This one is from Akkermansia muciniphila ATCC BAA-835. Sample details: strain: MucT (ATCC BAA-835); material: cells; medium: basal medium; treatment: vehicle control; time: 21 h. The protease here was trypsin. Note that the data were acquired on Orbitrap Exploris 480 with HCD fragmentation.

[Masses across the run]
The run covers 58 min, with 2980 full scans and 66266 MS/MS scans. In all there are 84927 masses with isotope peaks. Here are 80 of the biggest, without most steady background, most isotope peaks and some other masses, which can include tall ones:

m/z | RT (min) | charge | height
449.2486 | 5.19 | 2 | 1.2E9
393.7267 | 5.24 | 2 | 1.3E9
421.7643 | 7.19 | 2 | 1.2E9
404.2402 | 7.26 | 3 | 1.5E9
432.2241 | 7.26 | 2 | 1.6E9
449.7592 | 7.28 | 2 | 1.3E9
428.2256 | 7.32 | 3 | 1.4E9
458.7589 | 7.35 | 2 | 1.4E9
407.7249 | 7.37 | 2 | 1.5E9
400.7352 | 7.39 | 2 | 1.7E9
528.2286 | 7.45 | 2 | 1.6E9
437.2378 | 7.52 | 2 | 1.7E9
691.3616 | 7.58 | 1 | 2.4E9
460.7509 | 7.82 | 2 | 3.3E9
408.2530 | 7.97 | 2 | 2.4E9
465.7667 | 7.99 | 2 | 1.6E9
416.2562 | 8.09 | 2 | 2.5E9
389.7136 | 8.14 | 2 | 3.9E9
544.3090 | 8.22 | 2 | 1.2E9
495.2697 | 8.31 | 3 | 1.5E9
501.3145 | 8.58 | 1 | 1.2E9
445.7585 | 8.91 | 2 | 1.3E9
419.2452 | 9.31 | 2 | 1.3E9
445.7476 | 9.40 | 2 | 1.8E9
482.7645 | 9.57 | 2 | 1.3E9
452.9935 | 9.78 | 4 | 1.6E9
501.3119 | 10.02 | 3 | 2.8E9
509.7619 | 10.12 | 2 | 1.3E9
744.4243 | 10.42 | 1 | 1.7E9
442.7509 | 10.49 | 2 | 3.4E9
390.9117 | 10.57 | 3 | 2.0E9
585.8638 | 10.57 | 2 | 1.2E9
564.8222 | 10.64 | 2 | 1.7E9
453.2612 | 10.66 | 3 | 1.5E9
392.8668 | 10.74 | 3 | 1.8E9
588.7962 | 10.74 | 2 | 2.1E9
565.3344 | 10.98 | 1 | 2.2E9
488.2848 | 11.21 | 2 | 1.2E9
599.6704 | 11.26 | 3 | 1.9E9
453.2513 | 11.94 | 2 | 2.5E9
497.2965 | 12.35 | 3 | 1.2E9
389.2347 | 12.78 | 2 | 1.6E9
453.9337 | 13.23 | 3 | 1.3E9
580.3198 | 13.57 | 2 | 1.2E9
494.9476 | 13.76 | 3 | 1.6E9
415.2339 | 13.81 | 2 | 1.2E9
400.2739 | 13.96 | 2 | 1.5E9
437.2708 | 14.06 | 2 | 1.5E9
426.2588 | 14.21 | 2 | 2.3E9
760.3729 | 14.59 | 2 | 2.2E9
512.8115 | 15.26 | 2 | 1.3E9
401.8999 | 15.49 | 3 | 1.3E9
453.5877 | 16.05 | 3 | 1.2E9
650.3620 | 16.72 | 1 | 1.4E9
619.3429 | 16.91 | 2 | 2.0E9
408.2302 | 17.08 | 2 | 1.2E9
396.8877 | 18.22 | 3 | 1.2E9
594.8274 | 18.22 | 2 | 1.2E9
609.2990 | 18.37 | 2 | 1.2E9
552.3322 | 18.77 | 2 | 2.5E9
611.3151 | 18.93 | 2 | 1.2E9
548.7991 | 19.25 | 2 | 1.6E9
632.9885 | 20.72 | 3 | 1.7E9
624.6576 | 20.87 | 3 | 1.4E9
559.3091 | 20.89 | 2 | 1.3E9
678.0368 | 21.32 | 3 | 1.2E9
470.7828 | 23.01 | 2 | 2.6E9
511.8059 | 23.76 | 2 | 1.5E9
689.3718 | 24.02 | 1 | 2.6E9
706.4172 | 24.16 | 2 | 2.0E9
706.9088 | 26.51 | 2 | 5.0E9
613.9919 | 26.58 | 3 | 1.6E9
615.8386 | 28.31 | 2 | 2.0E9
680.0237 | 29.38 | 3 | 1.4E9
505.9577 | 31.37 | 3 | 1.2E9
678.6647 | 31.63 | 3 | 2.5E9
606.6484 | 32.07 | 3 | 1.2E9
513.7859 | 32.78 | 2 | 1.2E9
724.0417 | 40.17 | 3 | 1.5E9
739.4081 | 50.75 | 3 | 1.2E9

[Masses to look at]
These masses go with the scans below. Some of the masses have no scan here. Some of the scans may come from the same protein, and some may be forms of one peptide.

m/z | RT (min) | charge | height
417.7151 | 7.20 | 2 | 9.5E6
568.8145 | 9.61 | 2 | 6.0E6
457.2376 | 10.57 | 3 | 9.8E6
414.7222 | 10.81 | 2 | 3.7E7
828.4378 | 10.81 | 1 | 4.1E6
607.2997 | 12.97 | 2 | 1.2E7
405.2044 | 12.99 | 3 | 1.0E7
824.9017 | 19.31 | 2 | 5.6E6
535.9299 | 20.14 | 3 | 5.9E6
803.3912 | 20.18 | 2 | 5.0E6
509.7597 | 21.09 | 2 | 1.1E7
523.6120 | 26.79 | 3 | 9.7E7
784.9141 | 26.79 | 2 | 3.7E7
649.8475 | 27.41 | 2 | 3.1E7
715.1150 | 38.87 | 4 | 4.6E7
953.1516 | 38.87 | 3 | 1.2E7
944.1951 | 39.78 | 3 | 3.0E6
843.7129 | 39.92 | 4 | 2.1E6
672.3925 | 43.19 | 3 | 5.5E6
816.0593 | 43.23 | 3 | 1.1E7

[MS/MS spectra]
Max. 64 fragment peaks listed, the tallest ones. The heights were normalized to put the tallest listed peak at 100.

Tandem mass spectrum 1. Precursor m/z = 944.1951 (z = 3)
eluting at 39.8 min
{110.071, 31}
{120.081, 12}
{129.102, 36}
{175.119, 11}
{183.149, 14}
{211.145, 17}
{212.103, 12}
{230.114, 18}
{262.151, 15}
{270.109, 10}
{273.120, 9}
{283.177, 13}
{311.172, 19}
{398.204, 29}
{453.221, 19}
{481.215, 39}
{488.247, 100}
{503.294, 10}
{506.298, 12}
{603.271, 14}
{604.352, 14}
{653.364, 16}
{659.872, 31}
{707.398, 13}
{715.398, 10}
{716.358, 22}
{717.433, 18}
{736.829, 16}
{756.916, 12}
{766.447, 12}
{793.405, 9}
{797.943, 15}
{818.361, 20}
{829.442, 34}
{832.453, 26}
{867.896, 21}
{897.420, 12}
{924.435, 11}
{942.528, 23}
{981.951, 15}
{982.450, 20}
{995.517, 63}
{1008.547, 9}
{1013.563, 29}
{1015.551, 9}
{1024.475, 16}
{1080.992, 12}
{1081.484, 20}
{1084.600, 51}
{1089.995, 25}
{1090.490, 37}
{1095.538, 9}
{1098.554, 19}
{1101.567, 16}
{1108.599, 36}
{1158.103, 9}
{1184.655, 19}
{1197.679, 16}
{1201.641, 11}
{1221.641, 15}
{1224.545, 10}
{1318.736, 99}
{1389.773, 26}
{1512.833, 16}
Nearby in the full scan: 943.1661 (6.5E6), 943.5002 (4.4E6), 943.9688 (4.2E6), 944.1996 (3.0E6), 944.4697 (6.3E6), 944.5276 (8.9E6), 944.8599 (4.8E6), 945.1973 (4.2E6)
Assignments: {"175.119": "y1", "503.294": "y4", "717.433": "y6", "832.453": "y7", "995.517": "y8", "1108.599": "y9", "1318.736": "y11", "659.872": "y11(2+)", "1389.773": "y12", "230.114": "b3", "1512.833": "b15", "756.916": "b15(2+)", "212.103": "b3-18", "311.172": "b4-18"}
Possible identities:
1. AGTVTEEKKPVTTVAPLLYDLTSLQR (probable)
From: DNA topoisomerase (Amuc_0898, B2UQJ6)

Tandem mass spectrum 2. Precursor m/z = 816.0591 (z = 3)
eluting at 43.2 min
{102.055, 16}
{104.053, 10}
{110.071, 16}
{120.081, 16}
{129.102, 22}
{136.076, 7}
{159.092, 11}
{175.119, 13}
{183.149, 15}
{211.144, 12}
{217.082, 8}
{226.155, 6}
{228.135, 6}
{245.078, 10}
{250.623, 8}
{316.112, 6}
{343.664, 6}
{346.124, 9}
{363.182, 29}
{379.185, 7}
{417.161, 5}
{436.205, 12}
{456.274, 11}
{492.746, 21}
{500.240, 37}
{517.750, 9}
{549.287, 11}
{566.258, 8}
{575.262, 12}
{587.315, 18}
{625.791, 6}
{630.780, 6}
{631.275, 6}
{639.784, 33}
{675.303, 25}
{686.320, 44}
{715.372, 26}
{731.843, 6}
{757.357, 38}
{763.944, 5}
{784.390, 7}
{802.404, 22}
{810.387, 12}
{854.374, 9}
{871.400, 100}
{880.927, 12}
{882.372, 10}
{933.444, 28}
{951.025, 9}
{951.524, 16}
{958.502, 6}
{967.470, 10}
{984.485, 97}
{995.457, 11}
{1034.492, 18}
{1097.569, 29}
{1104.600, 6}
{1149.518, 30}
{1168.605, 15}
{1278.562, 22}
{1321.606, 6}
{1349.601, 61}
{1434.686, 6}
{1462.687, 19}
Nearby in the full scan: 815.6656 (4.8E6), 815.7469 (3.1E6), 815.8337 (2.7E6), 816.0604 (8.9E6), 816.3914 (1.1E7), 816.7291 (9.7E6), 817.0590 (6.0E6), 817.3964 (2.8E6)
Assignments: {"175.119": "y1", "363.182": "y3", "500.240": "y4", "250.623": "y4(2+)", "686.320": "y5", "343.664": "y5(2+)", "757.357": "y6", "379.185": "y6(2+)", "871.400": "y7", "436.205": "y7(2+)", "984.485": "y8", "492.746": "y8(2+)", "1097.569": "y9", "549.287": "y9(2+)", "1168.605": "y10", "456.274": "b3", "587.315": "b4", "715.372": "b5", "802.404": "b6", "933.444": "b7", "1034.492": "b8", "517.750": "b8(2+)", "1149.518": "b9", "575.262": "b9(2+)", "1278.562": "b10", "639.784": "b10(2+)", "1349.601": "b11", "675.303": "b11(2+)", "1462.687": "b12", "731.843": "b12(2+)", "880.927": "b15(2+)", "854.374": "y7-17", "784.390": "b6-18", "566.258": "b9-18(2+)", "630.780": "b10-18(2+)", "631.275": "b10-17(2+)", "1321.606": "a11", "1434.686": "a12", "810.387": "prec-17(3+)", "217.082": "internal TD", "228.135": "internal LN", "245.078": "internal DE", "316.112": "internal DEA", "346.124": "internal TDE", "417.161": "internal TDEA", "102.055": "immonium E", "104.053": "immonium M", "110.071": "immonium H", "159.092": "immonium W"}
Possible identities:
1. RLWMQSMTDEAILNAWHGMR (secure)
From: DNA topoisomerase (Amuc_0898, B2UQJ6)

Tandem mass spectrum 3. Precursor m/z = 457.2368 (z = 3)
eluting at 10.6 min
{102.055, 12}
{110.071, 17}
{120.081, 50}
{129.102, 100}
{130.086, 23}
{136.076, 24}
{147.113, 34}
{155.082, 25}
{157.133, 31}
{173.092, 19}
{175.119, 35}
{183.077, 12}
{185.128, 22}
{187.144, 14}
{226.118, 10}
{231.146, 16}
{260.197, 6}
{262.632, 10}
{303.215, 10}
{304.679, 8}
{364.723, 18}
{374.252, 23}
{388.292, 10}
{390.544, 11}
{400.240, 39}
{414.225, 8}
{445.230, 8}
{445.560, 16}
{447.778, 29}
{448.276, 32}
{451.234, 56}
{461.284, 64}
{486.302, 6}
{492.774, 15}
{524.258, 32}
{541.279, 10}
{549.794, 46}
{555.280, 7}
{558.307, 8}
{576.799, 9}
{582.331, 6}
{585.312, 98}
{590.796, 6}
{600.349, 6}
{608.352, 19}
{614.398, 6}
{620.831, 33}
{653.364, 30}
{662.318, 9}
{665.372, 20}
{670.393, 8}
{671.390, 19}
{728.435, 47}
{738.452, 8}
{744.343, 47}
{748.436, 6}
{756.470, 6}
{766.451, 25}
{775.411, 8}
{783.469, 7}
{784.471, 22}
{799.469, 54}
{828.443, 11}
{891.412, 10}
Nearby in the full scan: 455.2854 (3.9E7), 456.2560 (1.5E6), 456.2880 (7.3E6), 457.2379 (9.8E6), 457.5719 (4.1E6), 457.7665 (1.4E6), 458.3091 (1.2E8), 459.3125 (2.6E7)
Assignments: {"175.119": "y1", "303.215": "y2", "374.252": "y3", "461.284": "y4", "231.146": "y4(2+)", "608.352": "y5", "304.679": "y5(2+)", "665.372": "y6", "828.443": "y7", "492.774": "y8(2+)", "549.794": "y9(2+)", "585.312": "y10(2+)", "390.544": "y10(3+)", "620.831": "y11(2+)", "414.225": "y11(3+)", "541.279": "y9-17(2+)", "576.799": "y10-17(2+)", "183.077": "b2-18", "524.258": "b5-18", "262.632": "b5-18(2+)", "744.343": "b7-18", "891.412": "b8-18", "102.055": "a1", "173.092": "a2", "451.234": "prec-18(3+)", "120.081": "immonium F", "136.076": "immonium Y"}
Possible identities:
1. EAANRYGFSAKR (secure)
From: DNA topoisomerase (Amuc_0898, B2UQJ6)

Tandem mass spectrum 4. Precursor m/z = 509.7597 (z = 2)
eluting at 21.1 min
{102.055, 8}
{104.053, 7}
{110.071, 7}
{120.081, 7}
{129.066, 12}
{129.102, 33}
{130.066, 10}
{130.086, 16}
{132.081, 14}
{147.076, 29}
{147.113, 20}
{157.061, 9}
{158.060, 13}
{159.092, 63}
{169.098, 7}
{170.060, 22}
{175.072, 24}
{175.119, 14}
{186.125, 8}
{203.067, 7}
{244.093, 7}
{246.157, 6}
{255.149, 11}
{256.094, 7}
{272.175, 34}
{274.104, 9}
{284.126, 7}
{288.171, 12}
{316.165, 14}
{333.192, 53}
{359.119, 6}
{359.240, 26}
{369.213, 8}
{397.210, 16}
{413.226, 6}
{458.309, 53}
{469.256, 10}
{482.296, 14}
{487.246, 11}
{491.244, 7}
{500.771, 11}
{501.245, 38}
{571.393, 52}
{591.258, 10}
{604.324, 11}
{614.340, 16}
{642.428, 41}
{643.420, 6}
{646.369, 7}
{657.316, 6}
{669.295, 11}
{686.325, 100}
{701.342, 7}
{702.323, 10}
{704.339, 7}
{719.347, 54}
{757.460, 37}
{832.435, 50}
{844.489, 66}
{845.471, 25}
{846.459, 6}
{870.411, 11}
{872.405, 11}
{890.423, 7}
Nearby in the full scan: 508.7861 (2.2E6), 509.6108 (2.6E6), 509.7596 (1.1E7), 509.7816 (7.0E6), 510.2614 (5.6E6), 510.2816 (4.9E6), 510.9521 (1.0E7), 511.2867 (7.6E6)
Assignments: {"147.113": "y1", "333.192": "y2", "604.324": "y4", "719.347": "y5", "832.435": "y6", "686.325": "b5", "872.405": "b6", "129.102": "y1-18", "130.086": "y1-17", "316.165": "y2-17", "701.342": "y5-18", "702.323": "y5-17", "669.295": "b5-17", "272.175": "a2", "501.245": "prec-17(2+)", "159.092": "immonium W"}
Possible identities:
1. WIDRDWK (secure)
From: DNA topoisomerase (Amuc_0898, B2UQJ6)
Likely interfering peptide: SSSDALVLAR [z=2] - b2 175.072, y1 175.119, y2 246.157, y3 359.240, y4 458.309, y5 571.393, y6 642.428, y7 757.460, y8 844.489

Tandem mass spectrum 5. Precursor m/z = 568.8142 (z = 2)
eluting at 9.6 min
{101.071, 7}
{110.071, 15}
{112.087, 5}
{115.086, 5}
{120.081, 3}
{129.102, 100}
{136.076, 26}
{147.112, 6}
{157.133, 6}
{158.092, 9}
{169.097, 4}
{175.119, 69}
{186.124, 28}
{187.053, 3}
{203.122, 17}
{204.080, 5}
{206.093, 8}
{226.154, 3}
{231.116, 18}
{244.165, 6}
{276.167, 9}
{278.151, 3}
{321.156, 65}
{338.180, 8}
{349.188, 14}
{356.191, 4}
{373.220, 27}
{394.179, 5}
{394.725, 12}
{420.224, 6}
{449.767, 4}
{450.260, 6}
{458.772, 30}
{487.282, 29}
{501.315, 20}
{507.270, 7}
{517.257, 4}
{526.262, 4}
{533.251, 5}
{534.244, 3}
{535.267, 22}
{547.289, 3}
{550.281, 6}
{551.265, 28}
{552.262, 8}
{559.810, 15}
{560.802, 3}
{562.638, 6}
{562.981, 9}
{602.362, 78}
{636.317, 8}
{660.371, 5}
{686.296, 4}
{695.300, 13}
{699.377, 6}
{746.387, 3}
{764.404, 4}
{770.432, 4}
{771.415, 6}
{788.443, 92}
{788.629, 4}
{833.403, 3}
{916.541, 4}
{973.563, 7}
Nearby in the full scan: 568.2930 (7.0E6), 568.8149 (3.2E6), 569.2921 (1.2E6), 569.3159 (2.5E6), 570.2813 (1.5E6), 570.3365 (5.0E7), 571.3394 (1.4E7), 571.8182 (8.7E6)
Assignments: {"175.119": "y1", "276.167": "y2", "373.220": "y3", "501.315": "y4", "602.362": "y5", "788.443": "y6", "394.725": "y6(2+)", "916.541": "y7", "458.772": "y7(2+)", "973.563": "y8", "487.282": "y8(2+)", "349.188": "b3", "535.267": "b4", "636.317": "b5", "764.404": "b6", "158.092": "y1-17", "356.191": "y3-17", "770.432": "y6-18", "771.415": "y6-17", "449.767": "y7-18(2+)", "450.260": "y7-17(2+)", "517.257": "b4-18", "507.270": "a4", "559.810": "prec-18(2+)", "186.124": "internal GK", "226.154": "internal KP", "112.087": "immonium R-17", "136.076": "immonium Y"}
Possible identities:
1. YGKWTKPTR (secure)
From: DNA topoisomerase (Amuc_0898, B2UQJ6)

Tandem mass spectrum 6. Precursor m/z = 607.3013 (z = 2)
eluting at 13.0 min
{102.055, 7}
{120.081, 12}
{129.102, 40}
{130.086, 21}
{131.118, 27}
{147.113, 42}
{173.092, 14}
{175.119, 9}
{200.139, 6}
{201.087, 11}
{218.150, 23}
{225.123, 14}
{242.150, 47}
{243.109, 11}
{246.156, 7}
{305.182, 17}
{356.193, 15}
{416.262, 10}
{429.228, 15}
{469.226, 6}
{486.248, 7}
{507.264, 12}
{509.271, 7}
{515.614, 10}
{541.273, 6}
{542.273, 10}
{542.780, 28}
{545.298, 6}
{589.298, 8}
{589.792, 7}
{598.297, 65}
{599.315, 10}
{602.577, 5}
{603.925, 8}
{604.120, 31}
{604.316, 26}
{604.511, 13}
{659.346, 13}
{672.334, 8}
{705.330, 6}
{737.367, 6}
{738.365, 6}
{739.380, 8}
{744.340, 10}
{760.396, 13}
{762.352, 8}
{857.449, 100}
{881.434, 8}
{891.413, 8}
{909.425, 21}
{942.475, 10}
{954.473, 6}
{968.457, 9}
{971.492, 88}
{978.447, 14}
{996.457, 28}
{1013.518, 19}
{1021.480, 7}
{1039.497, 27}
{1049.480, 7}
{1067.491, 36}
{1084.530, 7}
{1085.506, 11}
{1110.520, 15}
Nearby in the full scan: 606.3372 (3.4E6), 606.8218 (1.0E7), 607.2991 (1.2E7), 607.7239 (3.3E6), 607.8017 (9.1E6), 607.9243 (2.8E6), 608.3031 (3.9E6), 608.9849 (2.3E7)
Compared with scan 3, the neutral mass is about 156.10 Da lighter. Shifted by that mass: scan 3's y2 to 147.113 (y1 here), y3 to 218.150 (y2 here), y4 to 305.182 (y3 here), y6 to 509.271 (y5 here), y7 to 672.334 (y6 here).
Assignments: {"147.113": "y1", "218.150": "y2", "305.182": "y3", "509.271": "y5", "672.334": "y6", "942.475": "y8", "1013.518": "y9", "507.264": "y9(2+)", "542.780": "y10(2+)", "201.087": "b2", "542.273": "b5", "705.330": "b6", "762.352": "b7", "909.425": "b8", "996.457": "b9", "1067.491": "b10", "129.102": "y1-18", "130.086": "y1-17", "200.139": "y2-18", "744.340": "b7-18", "891.413": "b8-18", "978.447": "b9-18", "1049.480": "b10-18", "102.055": "a1", "173.092": "a2", "968.457": "a9", "1039.497": "a10", "598.297": "prec-18(2+)", "120.081": "immonium F"}
Possible identities:
1. EAANRYGFSAK (secure)
From: DNA topoisomerase (Amuc_0898, B2UQJ6)
Likely interfering peptide: LQNPTNEAVAR [z=2] - y1 175.119, b2 242.150, y2 246.156, b3 356.193, y4 416.262, y6 659.346, y7 760.396, y8 857.449, y9 971.492

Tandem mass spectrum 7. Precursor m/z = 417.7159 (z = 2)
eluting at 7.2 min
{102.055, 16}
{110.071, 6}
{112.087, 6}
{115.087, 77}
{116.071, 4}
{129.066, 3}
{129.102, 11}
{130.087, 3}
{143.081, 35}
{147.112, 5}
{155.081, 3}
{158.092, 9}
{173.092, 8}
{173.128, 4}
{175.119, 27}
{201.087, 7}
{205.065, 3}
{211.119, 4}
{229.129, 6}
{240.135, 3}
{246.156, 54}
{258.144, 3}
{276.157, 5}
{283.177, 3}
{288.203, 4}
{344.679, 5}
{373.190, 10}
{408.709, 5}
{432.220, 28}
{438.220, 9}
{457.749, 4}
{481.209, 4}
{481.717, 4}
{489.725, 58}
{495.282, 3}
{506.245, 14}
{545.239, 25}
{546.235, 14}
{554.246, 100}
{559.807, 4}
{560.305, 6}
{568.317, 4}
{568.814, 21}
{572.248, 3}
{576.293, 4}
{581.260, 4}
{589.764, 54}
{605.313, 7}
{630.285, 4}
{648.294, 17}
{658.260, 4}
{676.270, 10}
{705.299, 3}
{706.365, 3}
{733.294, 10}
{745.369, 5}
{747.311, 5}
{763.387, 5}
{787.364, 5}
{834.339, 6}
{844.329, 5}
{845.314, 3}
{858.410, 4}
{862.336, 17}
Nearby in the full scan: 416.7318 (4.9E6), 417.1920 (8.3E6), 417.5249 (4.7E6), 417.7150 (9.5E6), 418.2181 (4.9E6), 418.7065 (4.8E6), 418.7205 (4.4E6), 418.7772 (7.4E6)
Assignments: {"147.112": "y1", "276.157": "y2", "506.245": "y4", "605.313": "y5", "706.365": "y6", "763.387": "y7", "129.066": "b2", "129.102": "y1-18", "130.087": "y1-17", "258.144": "y2-18", "344.679": "y6-18(2+)", "745.369": "y7-18", "373.190": "y7-18(2+)", "408.709": "prec-18(2+)", "102.055": "immonium E"}
Possible identities:
1. AGTVTEEK (probable)
From: DNA topoisomerase (Amuc_0898, B2UQJ6)

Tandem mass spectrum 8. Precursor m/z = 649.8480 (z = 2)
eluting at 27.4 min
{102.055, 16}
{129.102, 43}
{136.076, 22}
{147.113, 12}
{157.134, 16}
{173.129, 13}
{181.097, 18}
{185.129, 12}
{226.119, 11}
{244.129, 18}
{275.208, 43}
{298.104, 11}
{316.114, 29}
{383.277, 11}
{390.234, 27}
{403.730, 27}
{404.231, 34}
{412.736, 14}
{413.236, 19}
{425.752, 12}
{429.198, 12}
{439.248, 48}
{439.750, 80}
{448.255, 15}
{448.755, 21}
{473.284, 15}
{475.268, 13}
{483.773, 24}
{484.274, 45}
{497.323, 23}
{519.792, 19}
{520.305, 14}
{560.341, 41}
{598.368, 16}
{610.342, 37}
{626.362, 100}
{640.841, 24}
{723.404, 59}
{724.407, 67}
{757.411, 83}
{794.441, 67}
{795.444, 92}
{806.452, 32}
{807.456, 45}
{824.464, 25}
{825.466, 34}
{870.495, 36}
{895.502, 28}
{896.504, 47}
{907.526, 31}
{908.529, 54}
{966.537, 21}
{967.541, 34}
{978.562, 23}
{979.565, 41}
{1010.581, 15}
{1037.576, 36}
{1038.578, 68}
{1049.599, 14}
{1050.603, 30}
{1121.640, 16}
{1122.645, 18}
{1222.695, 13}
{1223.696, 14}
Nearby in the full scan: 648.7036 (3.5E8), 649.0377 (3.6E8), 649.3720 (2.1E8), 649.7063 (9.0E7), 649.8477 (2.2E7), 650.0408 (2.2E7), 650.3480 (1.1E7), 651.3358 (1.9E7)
Assignments: {"473.284": "y4", "610.342": "y5", "757.411": "y6", "870.495": "y7", "316.114": "b3", "429.198": "b4", "298.104": "b3-18", "102.055": "a1", "640.841": "prec-18(2+)"}
Possible identities:
1. EGELIFHNLAR (secure)
From: DNA topoisomerase (Amuc_0898, B2UQJ6)

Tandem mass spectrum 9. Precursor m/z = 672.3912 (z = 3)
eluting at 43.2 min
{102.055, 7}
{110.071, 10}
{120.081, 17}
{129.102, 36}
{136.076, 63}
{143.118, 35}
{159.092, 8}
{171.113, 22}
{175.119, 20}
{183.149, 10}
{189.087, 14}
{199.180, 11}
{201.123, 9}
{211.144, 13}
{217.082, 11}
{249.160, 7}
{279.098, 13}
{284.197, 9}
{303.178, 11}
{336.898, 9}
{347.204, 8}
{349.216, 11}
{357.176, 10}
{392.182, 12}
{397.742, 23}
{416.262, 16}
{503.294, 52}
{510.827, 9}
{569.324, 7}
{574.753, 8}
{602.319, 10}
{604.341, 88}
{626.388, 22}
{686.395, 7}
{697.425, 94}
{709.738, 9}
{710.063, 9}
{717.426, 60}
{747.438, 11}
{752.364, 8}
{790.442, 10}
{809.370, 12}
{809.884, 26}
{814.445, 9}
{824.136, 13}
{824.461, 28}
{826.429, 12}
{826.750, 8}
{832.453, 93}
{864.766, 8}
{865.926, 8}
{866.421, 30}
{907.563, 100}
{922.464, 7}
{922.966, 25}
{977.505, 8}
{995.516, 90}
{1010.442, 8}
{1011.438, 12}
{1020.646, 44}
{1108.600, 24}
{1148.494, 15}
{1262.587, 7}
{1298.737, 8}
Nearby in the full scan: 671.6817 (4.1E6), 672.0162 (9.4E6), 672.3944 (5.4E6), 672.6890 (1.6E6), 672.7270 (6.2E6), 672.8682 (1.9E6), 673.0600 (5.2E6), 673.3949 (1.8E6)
Against scan 1, this peptide measures about 815.41 Da lighter. Recurring here: scan 1's y1, y4, y6, y7, y8 and y9. Shifted by that mass, divided by the ion's charge: that scan's b15 to 697.425 (b7 here), b15(2+) to 349.216 (b7(2+) here).
Assignments: {"175.119": "y1", "303.178": "y2", "416.262": "y3", "503.294": "y4", "604.341": "y5", "717.426": "y6", "832.453": "y7", "995.516": "y8", "1108.600": "y9", "626.388": "b6", "697.425": "b7", "349.216": "b7(2+)", "397.742": "b8(2+)", "907.563": "b9", "1020.646": "b10", "510.827": "b10(2+)", "1298.737": "b12", "814.445": "y7-18", "977.505": "y8-18", "143.118": "internal VA-28", "171.113": "internal VA", "183.149": "internal PL-28", "189.087": "internal TS", "201.123": "internal VT", "211.144": "internal PL", "279.098": "internal YD", "392.182": "internal LYD", "602.319": "internal PLLYD", "136.076": "immonium Y"}
Possible identities:
1. KPVTTVAPLLYDLTSLQR (secure)
From: DNA topoisomerase (Amuc_0898, B2UQJ6)

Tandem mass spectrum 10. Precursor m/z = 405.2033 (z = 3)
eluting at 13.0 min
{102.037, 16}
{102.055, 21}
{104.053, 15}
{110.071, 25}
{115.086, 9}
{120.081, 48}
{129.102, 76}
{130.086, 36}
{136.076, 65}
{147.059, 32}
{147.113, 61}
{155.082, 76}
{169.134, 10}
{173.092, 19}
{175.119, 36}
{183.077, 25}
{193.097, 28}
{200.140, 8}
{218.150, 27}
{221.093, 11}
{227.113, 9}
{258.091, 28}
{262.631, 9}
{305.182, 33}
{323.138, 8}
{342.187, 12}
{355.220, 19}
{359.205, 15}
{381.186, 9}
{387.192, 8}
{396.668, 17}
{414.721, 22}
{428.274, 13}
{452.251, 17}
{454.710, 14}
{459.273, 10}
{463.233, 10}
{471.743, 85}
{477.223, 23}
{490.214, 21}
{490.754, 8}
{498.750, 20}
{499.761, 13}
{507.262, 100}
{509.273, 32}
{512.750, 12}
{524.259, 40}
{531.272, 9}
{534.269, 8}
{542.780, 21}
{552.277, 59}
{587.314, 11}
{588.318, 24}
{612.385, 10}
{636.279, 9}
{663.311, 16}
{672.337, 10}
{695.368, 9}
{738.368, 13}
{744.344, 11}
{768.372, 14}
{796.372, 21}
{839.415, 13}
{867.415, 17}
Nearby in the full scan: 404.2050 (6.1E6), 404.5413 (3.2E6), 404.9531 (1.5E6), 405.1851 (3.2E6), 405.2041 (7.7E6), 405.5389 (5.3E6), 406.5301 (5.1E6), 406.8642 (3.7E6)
The same neutral mass as scan 6, in a different charge state and at about the same time. The peaks in common include scan 6's y1, y2, y3, y5, y6, y9(2+) and y10(2+).
Assignments: {"147.113": "y1", "218.150": "y2", "305.182": "y3", "452.251": "y4", "509.273": "y5", "672.337": "y6", "414.721": "y7(2+)", "471.743": "y8(2+)", "507.262": "y9(2+)", "542.780": "y10(2+)", "129.102": "y1-18", "130.086": "y1-17", "200.140": "y2-18", "463.233": "y8-17(2+)", "498.750": "y9-17(2+)", "534.269": "y10-17(2+)", "183.077": "b2-18", "524.259": "b5-18", "262.631": "b5-18(2+)", "744.344": "b7-18", "490.214": "b9-17(2+)", "102.055": "a1", "173.092": "a2", "193.097": "internal YG-28", "221.093": "internal YG", "342.187": "internal ANR", "120.081": "immonium F", "136.076": "immonium Y"}
Possible identities:
1. EAANRYGFSAK (secure)
From: DNA topoisomerase (Amuc_0898, B2UQJ6)

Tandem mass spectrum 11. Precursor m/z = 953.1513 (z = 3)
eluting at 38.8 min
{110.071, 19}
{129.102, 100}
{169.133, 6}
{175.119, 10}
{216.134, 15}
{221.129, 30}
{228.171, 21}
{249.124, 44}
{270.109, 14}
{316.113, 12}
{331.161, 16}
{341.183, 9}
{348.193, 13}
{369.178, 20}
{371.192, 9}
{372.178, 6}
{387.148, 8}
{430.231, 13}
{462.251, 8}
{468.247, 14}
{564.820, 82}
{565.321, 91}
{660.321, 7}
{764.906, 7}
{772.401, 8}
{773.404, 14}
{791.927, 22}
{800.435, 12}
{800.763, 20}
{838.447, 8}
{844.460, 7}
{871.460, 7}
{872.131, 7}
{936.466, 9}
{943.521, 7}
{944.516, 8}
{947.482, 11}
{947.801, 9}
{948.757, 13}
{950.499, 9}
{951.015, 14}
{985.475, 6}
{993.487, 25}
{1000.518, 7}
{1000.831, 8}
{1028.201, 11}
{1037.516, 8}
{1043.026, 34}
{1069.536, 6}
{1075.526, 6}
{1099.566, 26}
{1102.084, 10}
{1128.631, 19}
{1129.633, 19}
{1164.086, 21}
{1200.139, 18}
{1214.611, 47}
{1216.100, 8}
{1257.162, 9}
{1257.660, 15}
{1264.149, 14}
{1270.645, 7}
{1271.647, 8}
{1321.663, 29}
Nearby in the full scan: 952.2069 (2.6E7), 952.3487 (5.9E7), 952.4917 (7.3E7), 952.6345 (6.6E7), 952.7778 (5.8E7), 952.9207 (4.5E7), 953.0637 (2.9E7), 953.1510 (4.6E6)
Assignments: {"175.119": "y1", "791.927": "y14(2+)", "936.466": "y17(2+)", "993.487": "y18(2+)", "1043.026": "y19(2+)", "1099.566": "y20(2+)", "1164.086": "y21(2+)", "1214.611": "y22(2+)", "1264.149": "y23(2+)", "1321.663": "y24(2+)", "216.134": "b2", "331.161": "b3", "430.231": "b4", "660.321": "b6", "773.404": "b7", "985.475": "b19-18(2+)", "947.482": "prec-17(3+)", "316.113": "internal EGE", "110.071": "immonium H"}
Possible identities:
1. SKDVTEIVNACDAGREGELIFHNLAR (probable)
From: DNA topoisomerase (Amuc_0898, B2UQJ6)

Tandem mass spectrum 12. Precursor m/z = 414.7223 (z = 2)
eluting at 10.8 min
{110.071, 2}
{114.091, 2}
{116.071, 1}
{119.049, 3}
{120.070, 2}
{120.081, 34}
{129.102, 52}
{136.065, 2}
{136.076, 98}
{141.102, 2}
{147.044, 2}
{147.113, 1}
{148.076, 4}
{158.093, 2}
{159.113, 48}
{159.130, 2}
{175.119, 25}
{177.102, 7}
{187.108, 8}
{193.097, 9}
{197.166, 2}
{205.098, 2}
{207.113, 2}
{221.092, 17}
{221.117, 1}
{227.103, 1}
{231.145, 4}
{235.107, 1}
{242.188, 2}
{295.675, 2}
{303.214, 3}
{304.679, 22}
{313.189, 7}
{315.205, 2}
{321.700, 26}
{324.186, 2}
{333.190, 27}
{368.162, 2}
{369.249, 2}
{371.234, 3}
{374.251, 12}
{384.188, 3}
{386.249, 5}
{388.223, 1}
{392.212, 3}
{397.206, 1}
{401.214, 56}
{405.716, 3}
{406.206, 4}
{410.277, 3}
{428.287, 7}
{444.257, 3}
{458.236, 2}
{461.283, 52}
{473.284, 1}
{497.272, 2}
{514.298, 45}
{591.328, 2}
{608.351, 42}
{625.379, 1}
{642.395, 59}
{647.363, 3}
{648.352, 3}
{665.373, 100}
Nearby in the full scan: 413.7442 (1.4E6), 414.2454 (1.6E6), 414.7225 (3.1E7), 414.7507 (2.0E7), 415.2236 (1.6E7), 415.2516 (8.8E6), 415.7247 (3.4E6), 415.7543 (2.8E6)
Relative to scan 3, this peptide measures about 541.26 Da lighter. The peaks in common include that scan's y1, y2, y3, y4, y4(2+), y5, y5(2+) and y6.
Assignments: {"175.119": "y1", "303.214": "y2", "374.251": "y3", "461.283": "y4", "231.145": "y4(2+)", "608.351": "y5", "304.679": "y5(2+)", "665.373": "y6", "333.190": "y6(2+)", "221.092": "b2", "368.162": "b3", "158.093": "y1-17", "444.257": "y4-17", "591.328": "y5-17", "295.675": "y5-18(2+)", "647.363": "y6-18", "648.352": "y6-17", "324.186": "y6-18(2+)", "193.097": "a2", "405.716": "prec-18(2+)", "406.206": "prec-17(2+)", "177.102": "internal GF-28", "205.098": "internal GF", "207.113": "internal FS-28", "235.107": "internal FS", "120.081": "immonium F", "136.076": "immonium Y"}
Possible identities:
1. YGFSAKR (secure)
From: DNA topoisomerase (Amuc_0898, B2UQJ6)
Likely interfering peptide: SVKLPER [z=2] - b2 187.108, b3 315.205, y3 401.214, b4 428.287, y4 514.298, y5 642.395

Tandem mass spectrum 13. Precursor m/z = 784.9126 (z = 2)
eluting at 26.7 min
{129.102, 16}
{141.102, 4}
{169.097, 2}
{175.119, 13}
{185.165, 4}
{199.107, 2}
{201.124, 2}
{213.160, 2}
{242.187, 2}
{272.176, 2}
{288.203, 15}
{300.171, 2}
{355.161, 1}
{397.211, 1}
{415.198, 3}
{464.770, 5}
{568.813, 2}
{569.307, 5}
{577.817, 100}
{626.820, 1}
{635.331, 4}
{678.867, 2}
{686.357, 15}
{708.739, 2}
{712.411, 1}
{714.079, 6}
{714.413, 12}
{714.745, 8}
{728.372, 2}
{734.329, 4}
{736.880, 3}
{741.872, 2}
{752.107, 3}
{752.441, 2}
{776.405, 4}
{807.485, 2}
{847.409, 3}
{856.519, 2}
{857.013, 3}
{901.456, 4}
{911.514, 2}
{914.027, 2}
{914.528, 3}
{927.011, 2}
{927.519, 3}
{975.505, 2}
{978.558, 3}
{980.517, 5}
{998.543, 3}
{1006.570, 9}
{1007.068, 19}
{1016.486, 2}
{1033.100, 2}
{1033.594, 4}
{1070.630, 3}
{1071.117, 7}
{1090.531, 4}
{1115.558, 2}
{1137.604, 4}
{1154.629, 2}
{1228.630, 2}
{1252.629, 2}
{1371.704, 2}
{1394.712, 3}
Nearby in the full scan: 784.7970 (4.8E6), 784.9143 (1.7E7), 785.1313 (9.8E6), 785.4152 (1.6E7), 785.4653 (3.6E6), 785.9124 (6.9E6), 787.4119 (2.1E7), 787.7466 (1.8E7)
Assignments: {"175.119": "y1", "464.770": "y8(2+)", "1154.629": "y10", "577.817": "y10(2+)", "635.331": "y11(2+)", "728.372": "y12(2+)", "300.171": "b2", "415.198": "b3", "1394.712": "b12", "712.411": "y6-17", "911.514": "y8-17", "1137.604": "y10-17", "568.813": "y10-18(2+)", "569.307": "y10-17(2+)", "1252.629": "y11-17", "626.820": "y11-17(2+)", "272.176": "a2", "776.405": "prec-17(2+)", "185.165": "internal VI-28", "213.160": "internal VI", "355.161": "internal PEQ"}
Possible identities:
1. IWDPEQAAVIRDR (probable)
From: DNA topoisomerase (Amuc_0898, B2UQJ6)

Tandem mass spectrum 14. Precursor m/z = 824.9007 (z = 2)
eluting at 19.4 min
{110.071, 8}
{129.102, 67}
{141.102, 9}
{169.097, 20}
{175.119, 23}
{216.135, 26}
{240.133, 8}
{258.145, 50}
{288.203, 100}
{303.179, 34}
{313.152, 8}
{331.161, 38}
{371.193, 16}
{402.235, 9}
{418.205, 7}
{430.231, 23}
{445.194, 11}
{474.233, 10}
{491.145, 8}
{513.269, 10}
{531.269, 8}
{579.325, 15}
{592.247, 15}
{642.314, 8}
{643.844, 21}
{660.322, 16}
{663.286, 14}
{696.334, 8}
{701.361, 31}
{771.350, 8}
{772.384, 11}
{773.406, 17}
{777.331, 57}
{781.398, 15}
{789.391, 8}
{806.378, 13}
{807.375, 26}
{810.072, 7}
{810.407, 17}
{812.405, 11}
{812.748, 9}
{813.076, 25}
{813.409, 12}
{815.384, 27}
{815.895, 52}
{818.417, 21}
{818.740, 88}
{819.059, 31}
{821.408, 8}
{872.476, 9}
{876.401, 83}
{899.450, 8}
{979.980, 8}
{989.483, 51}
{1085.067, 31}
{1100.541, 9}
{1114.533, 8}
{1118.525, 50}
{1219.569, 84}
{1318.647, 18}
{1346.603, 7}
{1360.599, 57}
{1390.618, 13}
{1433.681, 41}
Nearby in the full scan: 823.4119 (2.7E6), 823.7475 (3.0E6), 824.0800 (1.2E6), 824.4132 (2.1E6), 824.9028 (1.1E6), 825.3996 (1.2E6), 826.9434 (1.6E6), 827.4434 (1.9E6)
Relative to scan 11, the neutral mass is about 1208.65 Da lighter. Shared peaks include scan 11's b2, b3, b4, b6, b7 and y1.
Assignments: {"175.119": "y1", "303.179": "y3", "418.205": "y4", "592.247": "y5", "663.286": "y6", "777.331": "y7", "876.401": "y8", "989.483": "y9", "1118.525": "y10", "1219.569": "y11", "1318.647": "y12", "1433.681": "y13", "216.135": "b2", "331.161": "b3", "430.231": "b4", "660.322": "b6", "773.406": "b7", "872.476": "b8", "772.384": "y14-18(2+)", "313.152": "b3-18", "513.269": "b5-18", "642.314": "b6-18", "402.235": "a4", "815.895": "prec-18(2+)", "445.194": "internal DVTE"}
Possible identities:
1. SKDVTEIVNAC[Propionamide]DAGR (favoured)
From: DNA topoisomerase (Amuc_0898, B2UQJ6), if the peptide is right

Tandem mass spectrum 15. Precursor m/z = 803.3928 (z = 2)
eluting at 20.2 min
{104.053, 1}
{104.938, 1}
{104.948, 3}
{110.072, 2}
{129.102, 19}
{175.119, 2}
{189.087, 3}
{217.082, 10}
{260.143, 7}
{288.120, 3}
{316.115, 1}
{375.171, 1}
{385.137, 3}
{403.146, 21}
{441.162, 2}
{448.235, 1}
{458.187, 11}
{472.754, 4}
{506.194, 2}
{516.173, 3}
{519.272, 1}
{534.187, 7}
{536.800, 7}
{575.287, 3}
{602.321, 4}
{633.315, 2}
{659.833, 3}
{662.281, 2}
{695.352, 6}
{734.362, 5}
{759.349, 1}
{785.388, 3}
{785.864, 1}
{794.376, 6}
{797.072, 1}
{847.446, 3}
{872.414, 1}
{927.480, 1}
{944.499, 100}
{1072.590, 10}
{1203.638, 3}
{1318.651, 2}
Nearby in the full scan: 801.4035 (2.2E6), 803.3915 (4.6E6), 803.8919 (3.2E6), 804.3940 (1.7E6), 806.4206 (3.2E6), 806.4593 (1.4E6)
Assignments: {"175.119": "y1", "448.235": "y4", "519.272": "y5", "633.315": "y6", "734.362": "y7", "847.446": "y8", "944.499": "y9", "472.754": "y9(2+)", "1072.590": "y10", "536.800": "y10(2+)", "1203.638": "y11", "602.321": "y11(2+)", "1318.651": "y12", "659.833": "y12(2+)", "695.352": "y13(2+)", "217.082": "b2", "288.120": "b3", "403.146": "b4", "534.187": "b5", "662.281": "b6", "872.414": "b8", "927.480": "y9-17", "385.137": "b4-18", "516.173": "b5-18", "189.087": "a2", "506.194": "a5", "260.143": "internal MK", "316.115": "internal EAD", "375.171": "internal DMK", "104.053": "immonium M"}
Possible identities:
1. SEADMKPLTNAAVCR (secure)
From: DNA topoisomerase (Amuc_0898, B2UQJ6)

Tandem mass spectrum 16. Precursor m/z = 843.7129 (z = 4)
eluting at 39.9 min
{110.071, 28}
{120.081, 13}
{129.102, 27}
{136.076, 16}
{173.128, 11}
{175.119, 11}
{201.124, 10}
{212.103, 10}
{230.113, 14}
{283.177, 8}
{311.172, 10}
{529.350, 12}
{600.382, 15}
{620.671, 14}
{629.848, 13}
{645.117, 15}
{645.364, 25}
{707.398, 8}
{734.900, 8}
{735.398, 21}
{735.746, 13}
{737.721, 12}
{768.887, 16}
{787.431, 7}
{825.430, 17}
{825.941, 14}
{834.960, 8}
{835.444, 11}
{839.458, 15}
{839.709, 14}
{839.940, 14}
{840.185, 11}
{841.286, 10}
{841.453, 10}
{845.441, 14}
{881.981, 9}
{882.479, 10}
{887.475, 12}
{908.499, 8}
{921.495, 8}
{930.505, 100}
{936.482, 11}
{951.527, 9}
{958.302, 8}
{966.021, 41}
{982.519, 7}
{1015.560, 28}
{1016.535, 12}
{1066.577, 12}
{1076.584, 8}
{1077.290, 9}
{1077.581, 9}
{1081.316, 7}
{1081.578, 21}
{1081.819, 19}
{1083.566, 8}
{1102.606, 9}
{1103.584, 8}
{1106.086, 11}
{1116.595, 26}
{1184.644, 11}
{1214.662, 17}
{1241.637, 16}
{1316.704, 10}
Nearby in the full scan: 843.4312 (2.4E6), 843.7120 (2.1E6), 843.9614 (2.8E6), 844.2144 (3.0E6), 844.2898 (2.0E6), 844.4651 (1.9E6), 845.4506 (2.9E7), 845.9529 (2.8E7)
Compared with scan 1, the neutral mass is about 541.26 Da heavier. The peaks in common include scan 1's b3 and y1. Shifted by that mass, divided by the ion's charge: scan 1's y11(2+) to 930.505 (y16(2+) here).
Assignments: {"175.119": "y1", "629.848": "y11(2+)", "768.887": "y13(2+)", "825.430": "y14(2+)", "881.981": "y15(2+)", "930.505": "y16(2+)", "620.671": "y16(3+)", "966.021": "y17(2+)", "1015.560": "y18(2+)", "1116.595": "y20(2+)", "1214.662": "y22(2+)", "230.113": "b3", "1066.577": "b30(3+)", "921.495": "y16-18(2+)", "212.103": "b3-18", "311.172": "b4-18", "839.458": "prec-17(4+)", "173.128": "internal TV-28", "201.124": "internal TV", "136.076": "immonium Y", "839.709": "prec-17(4+) iso1", "882.479": "y15(2+) iso1"}
Possible identities:
1. AGTVTEEKKPVTTVAPLLYDLTSLQREAANR (probable)
From: DNA topoisomerase (Amuc_0898, B2UQJ6)

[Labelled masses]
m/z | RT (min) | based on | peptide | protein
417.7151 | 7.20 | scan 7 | AGTVTEEK | DNA topoisomerase (B2UQJ6)
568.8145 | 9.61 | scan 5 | YGKWTKPTR | DNA topoisomerase (B2UQJ6)
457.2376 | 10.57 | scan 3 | EAANRYGFSAKR | DNA topoisomerase (B2UQJ6)
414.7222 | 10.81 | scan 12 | YGFSAKR | DNA topoisomerase (B2UQJ6)
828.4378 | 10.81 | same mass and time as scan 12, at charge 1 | YGFSAKR | DNA topoisomerase (B2UQJ6)
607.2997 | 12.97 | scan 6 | EAANRYGFSAK | DNA topoisomerase (B2UQJ6)
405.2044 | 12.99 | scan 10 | EAANRYGFSAK | DNA topoisomerase (B2UQJ6)
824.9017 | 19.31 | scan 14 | SKDVTEIVNAC[Propionamide]DAGR (uncertain) | DNA topoisomerase (B2UQJ6), if the peptide is right
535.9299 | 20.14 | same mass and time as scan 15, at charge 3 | SEADMKPLTNAAVCR | DNA topoisomerase (B2UQJ6)
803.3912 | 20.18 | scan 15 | SEADMKPLTNAAVCR | DNA topoisomerase (B2UQJ6)
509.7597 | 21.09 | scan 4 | WIDRDWK | DNA topoisomerase (B2UQJ6)
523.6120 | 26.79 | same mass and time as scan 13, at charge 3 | IWDPEQAAVIRDR | DNA topoisomerase (B2UQJ6)
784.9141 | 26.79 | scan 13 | IWDPEQAAVIRDR | DNA topoisomerase (B2UQJ6)
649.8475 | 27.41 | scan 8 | EGELIFHNLAR | DNA topoisomerase (B2UQJ6)
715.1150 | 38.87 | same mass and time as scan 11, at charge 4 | SKDVTEIVNACDAGREGELIFHNLAR | DNA topoisomerase (B2UQJ6)
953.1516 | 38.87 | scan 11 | SKDVTEIVNACDAGREGELIFHNLAR | DNA topoisomerase (B2UQJ6)
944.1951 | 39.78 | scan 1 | AGTVTEEKKPVTTVAPLLYDLTSLQR | DNA topoisomerase (B2UQJ6)
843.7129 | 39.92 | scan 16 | AGTVTEEKKPVTTVAPLLYDLTSLQREAANR | DNA topoisomerase (B2UQJ6)
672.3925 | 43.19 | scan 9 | KPVTTVAPLLYDLTSLQR | DNA topoisomerase (B2UQJ6)
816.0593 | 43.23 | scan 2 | RLWMQSMTDEAILNAWHGMR | DNA topoisomerase (B2UQJ6)

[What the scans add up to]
- Scans 1, 2, 3, 4, 5, 6, 7, 8, 9, 10, 11, 12, 13, 15 and 16: 14 peptides of DNA topoisomerase (Amuc_0898, B2UQJ6). These scans cover residues 100-169, 242-248, 260-272 and 277-314 of its 869 residues. Scan 14 may belong here too.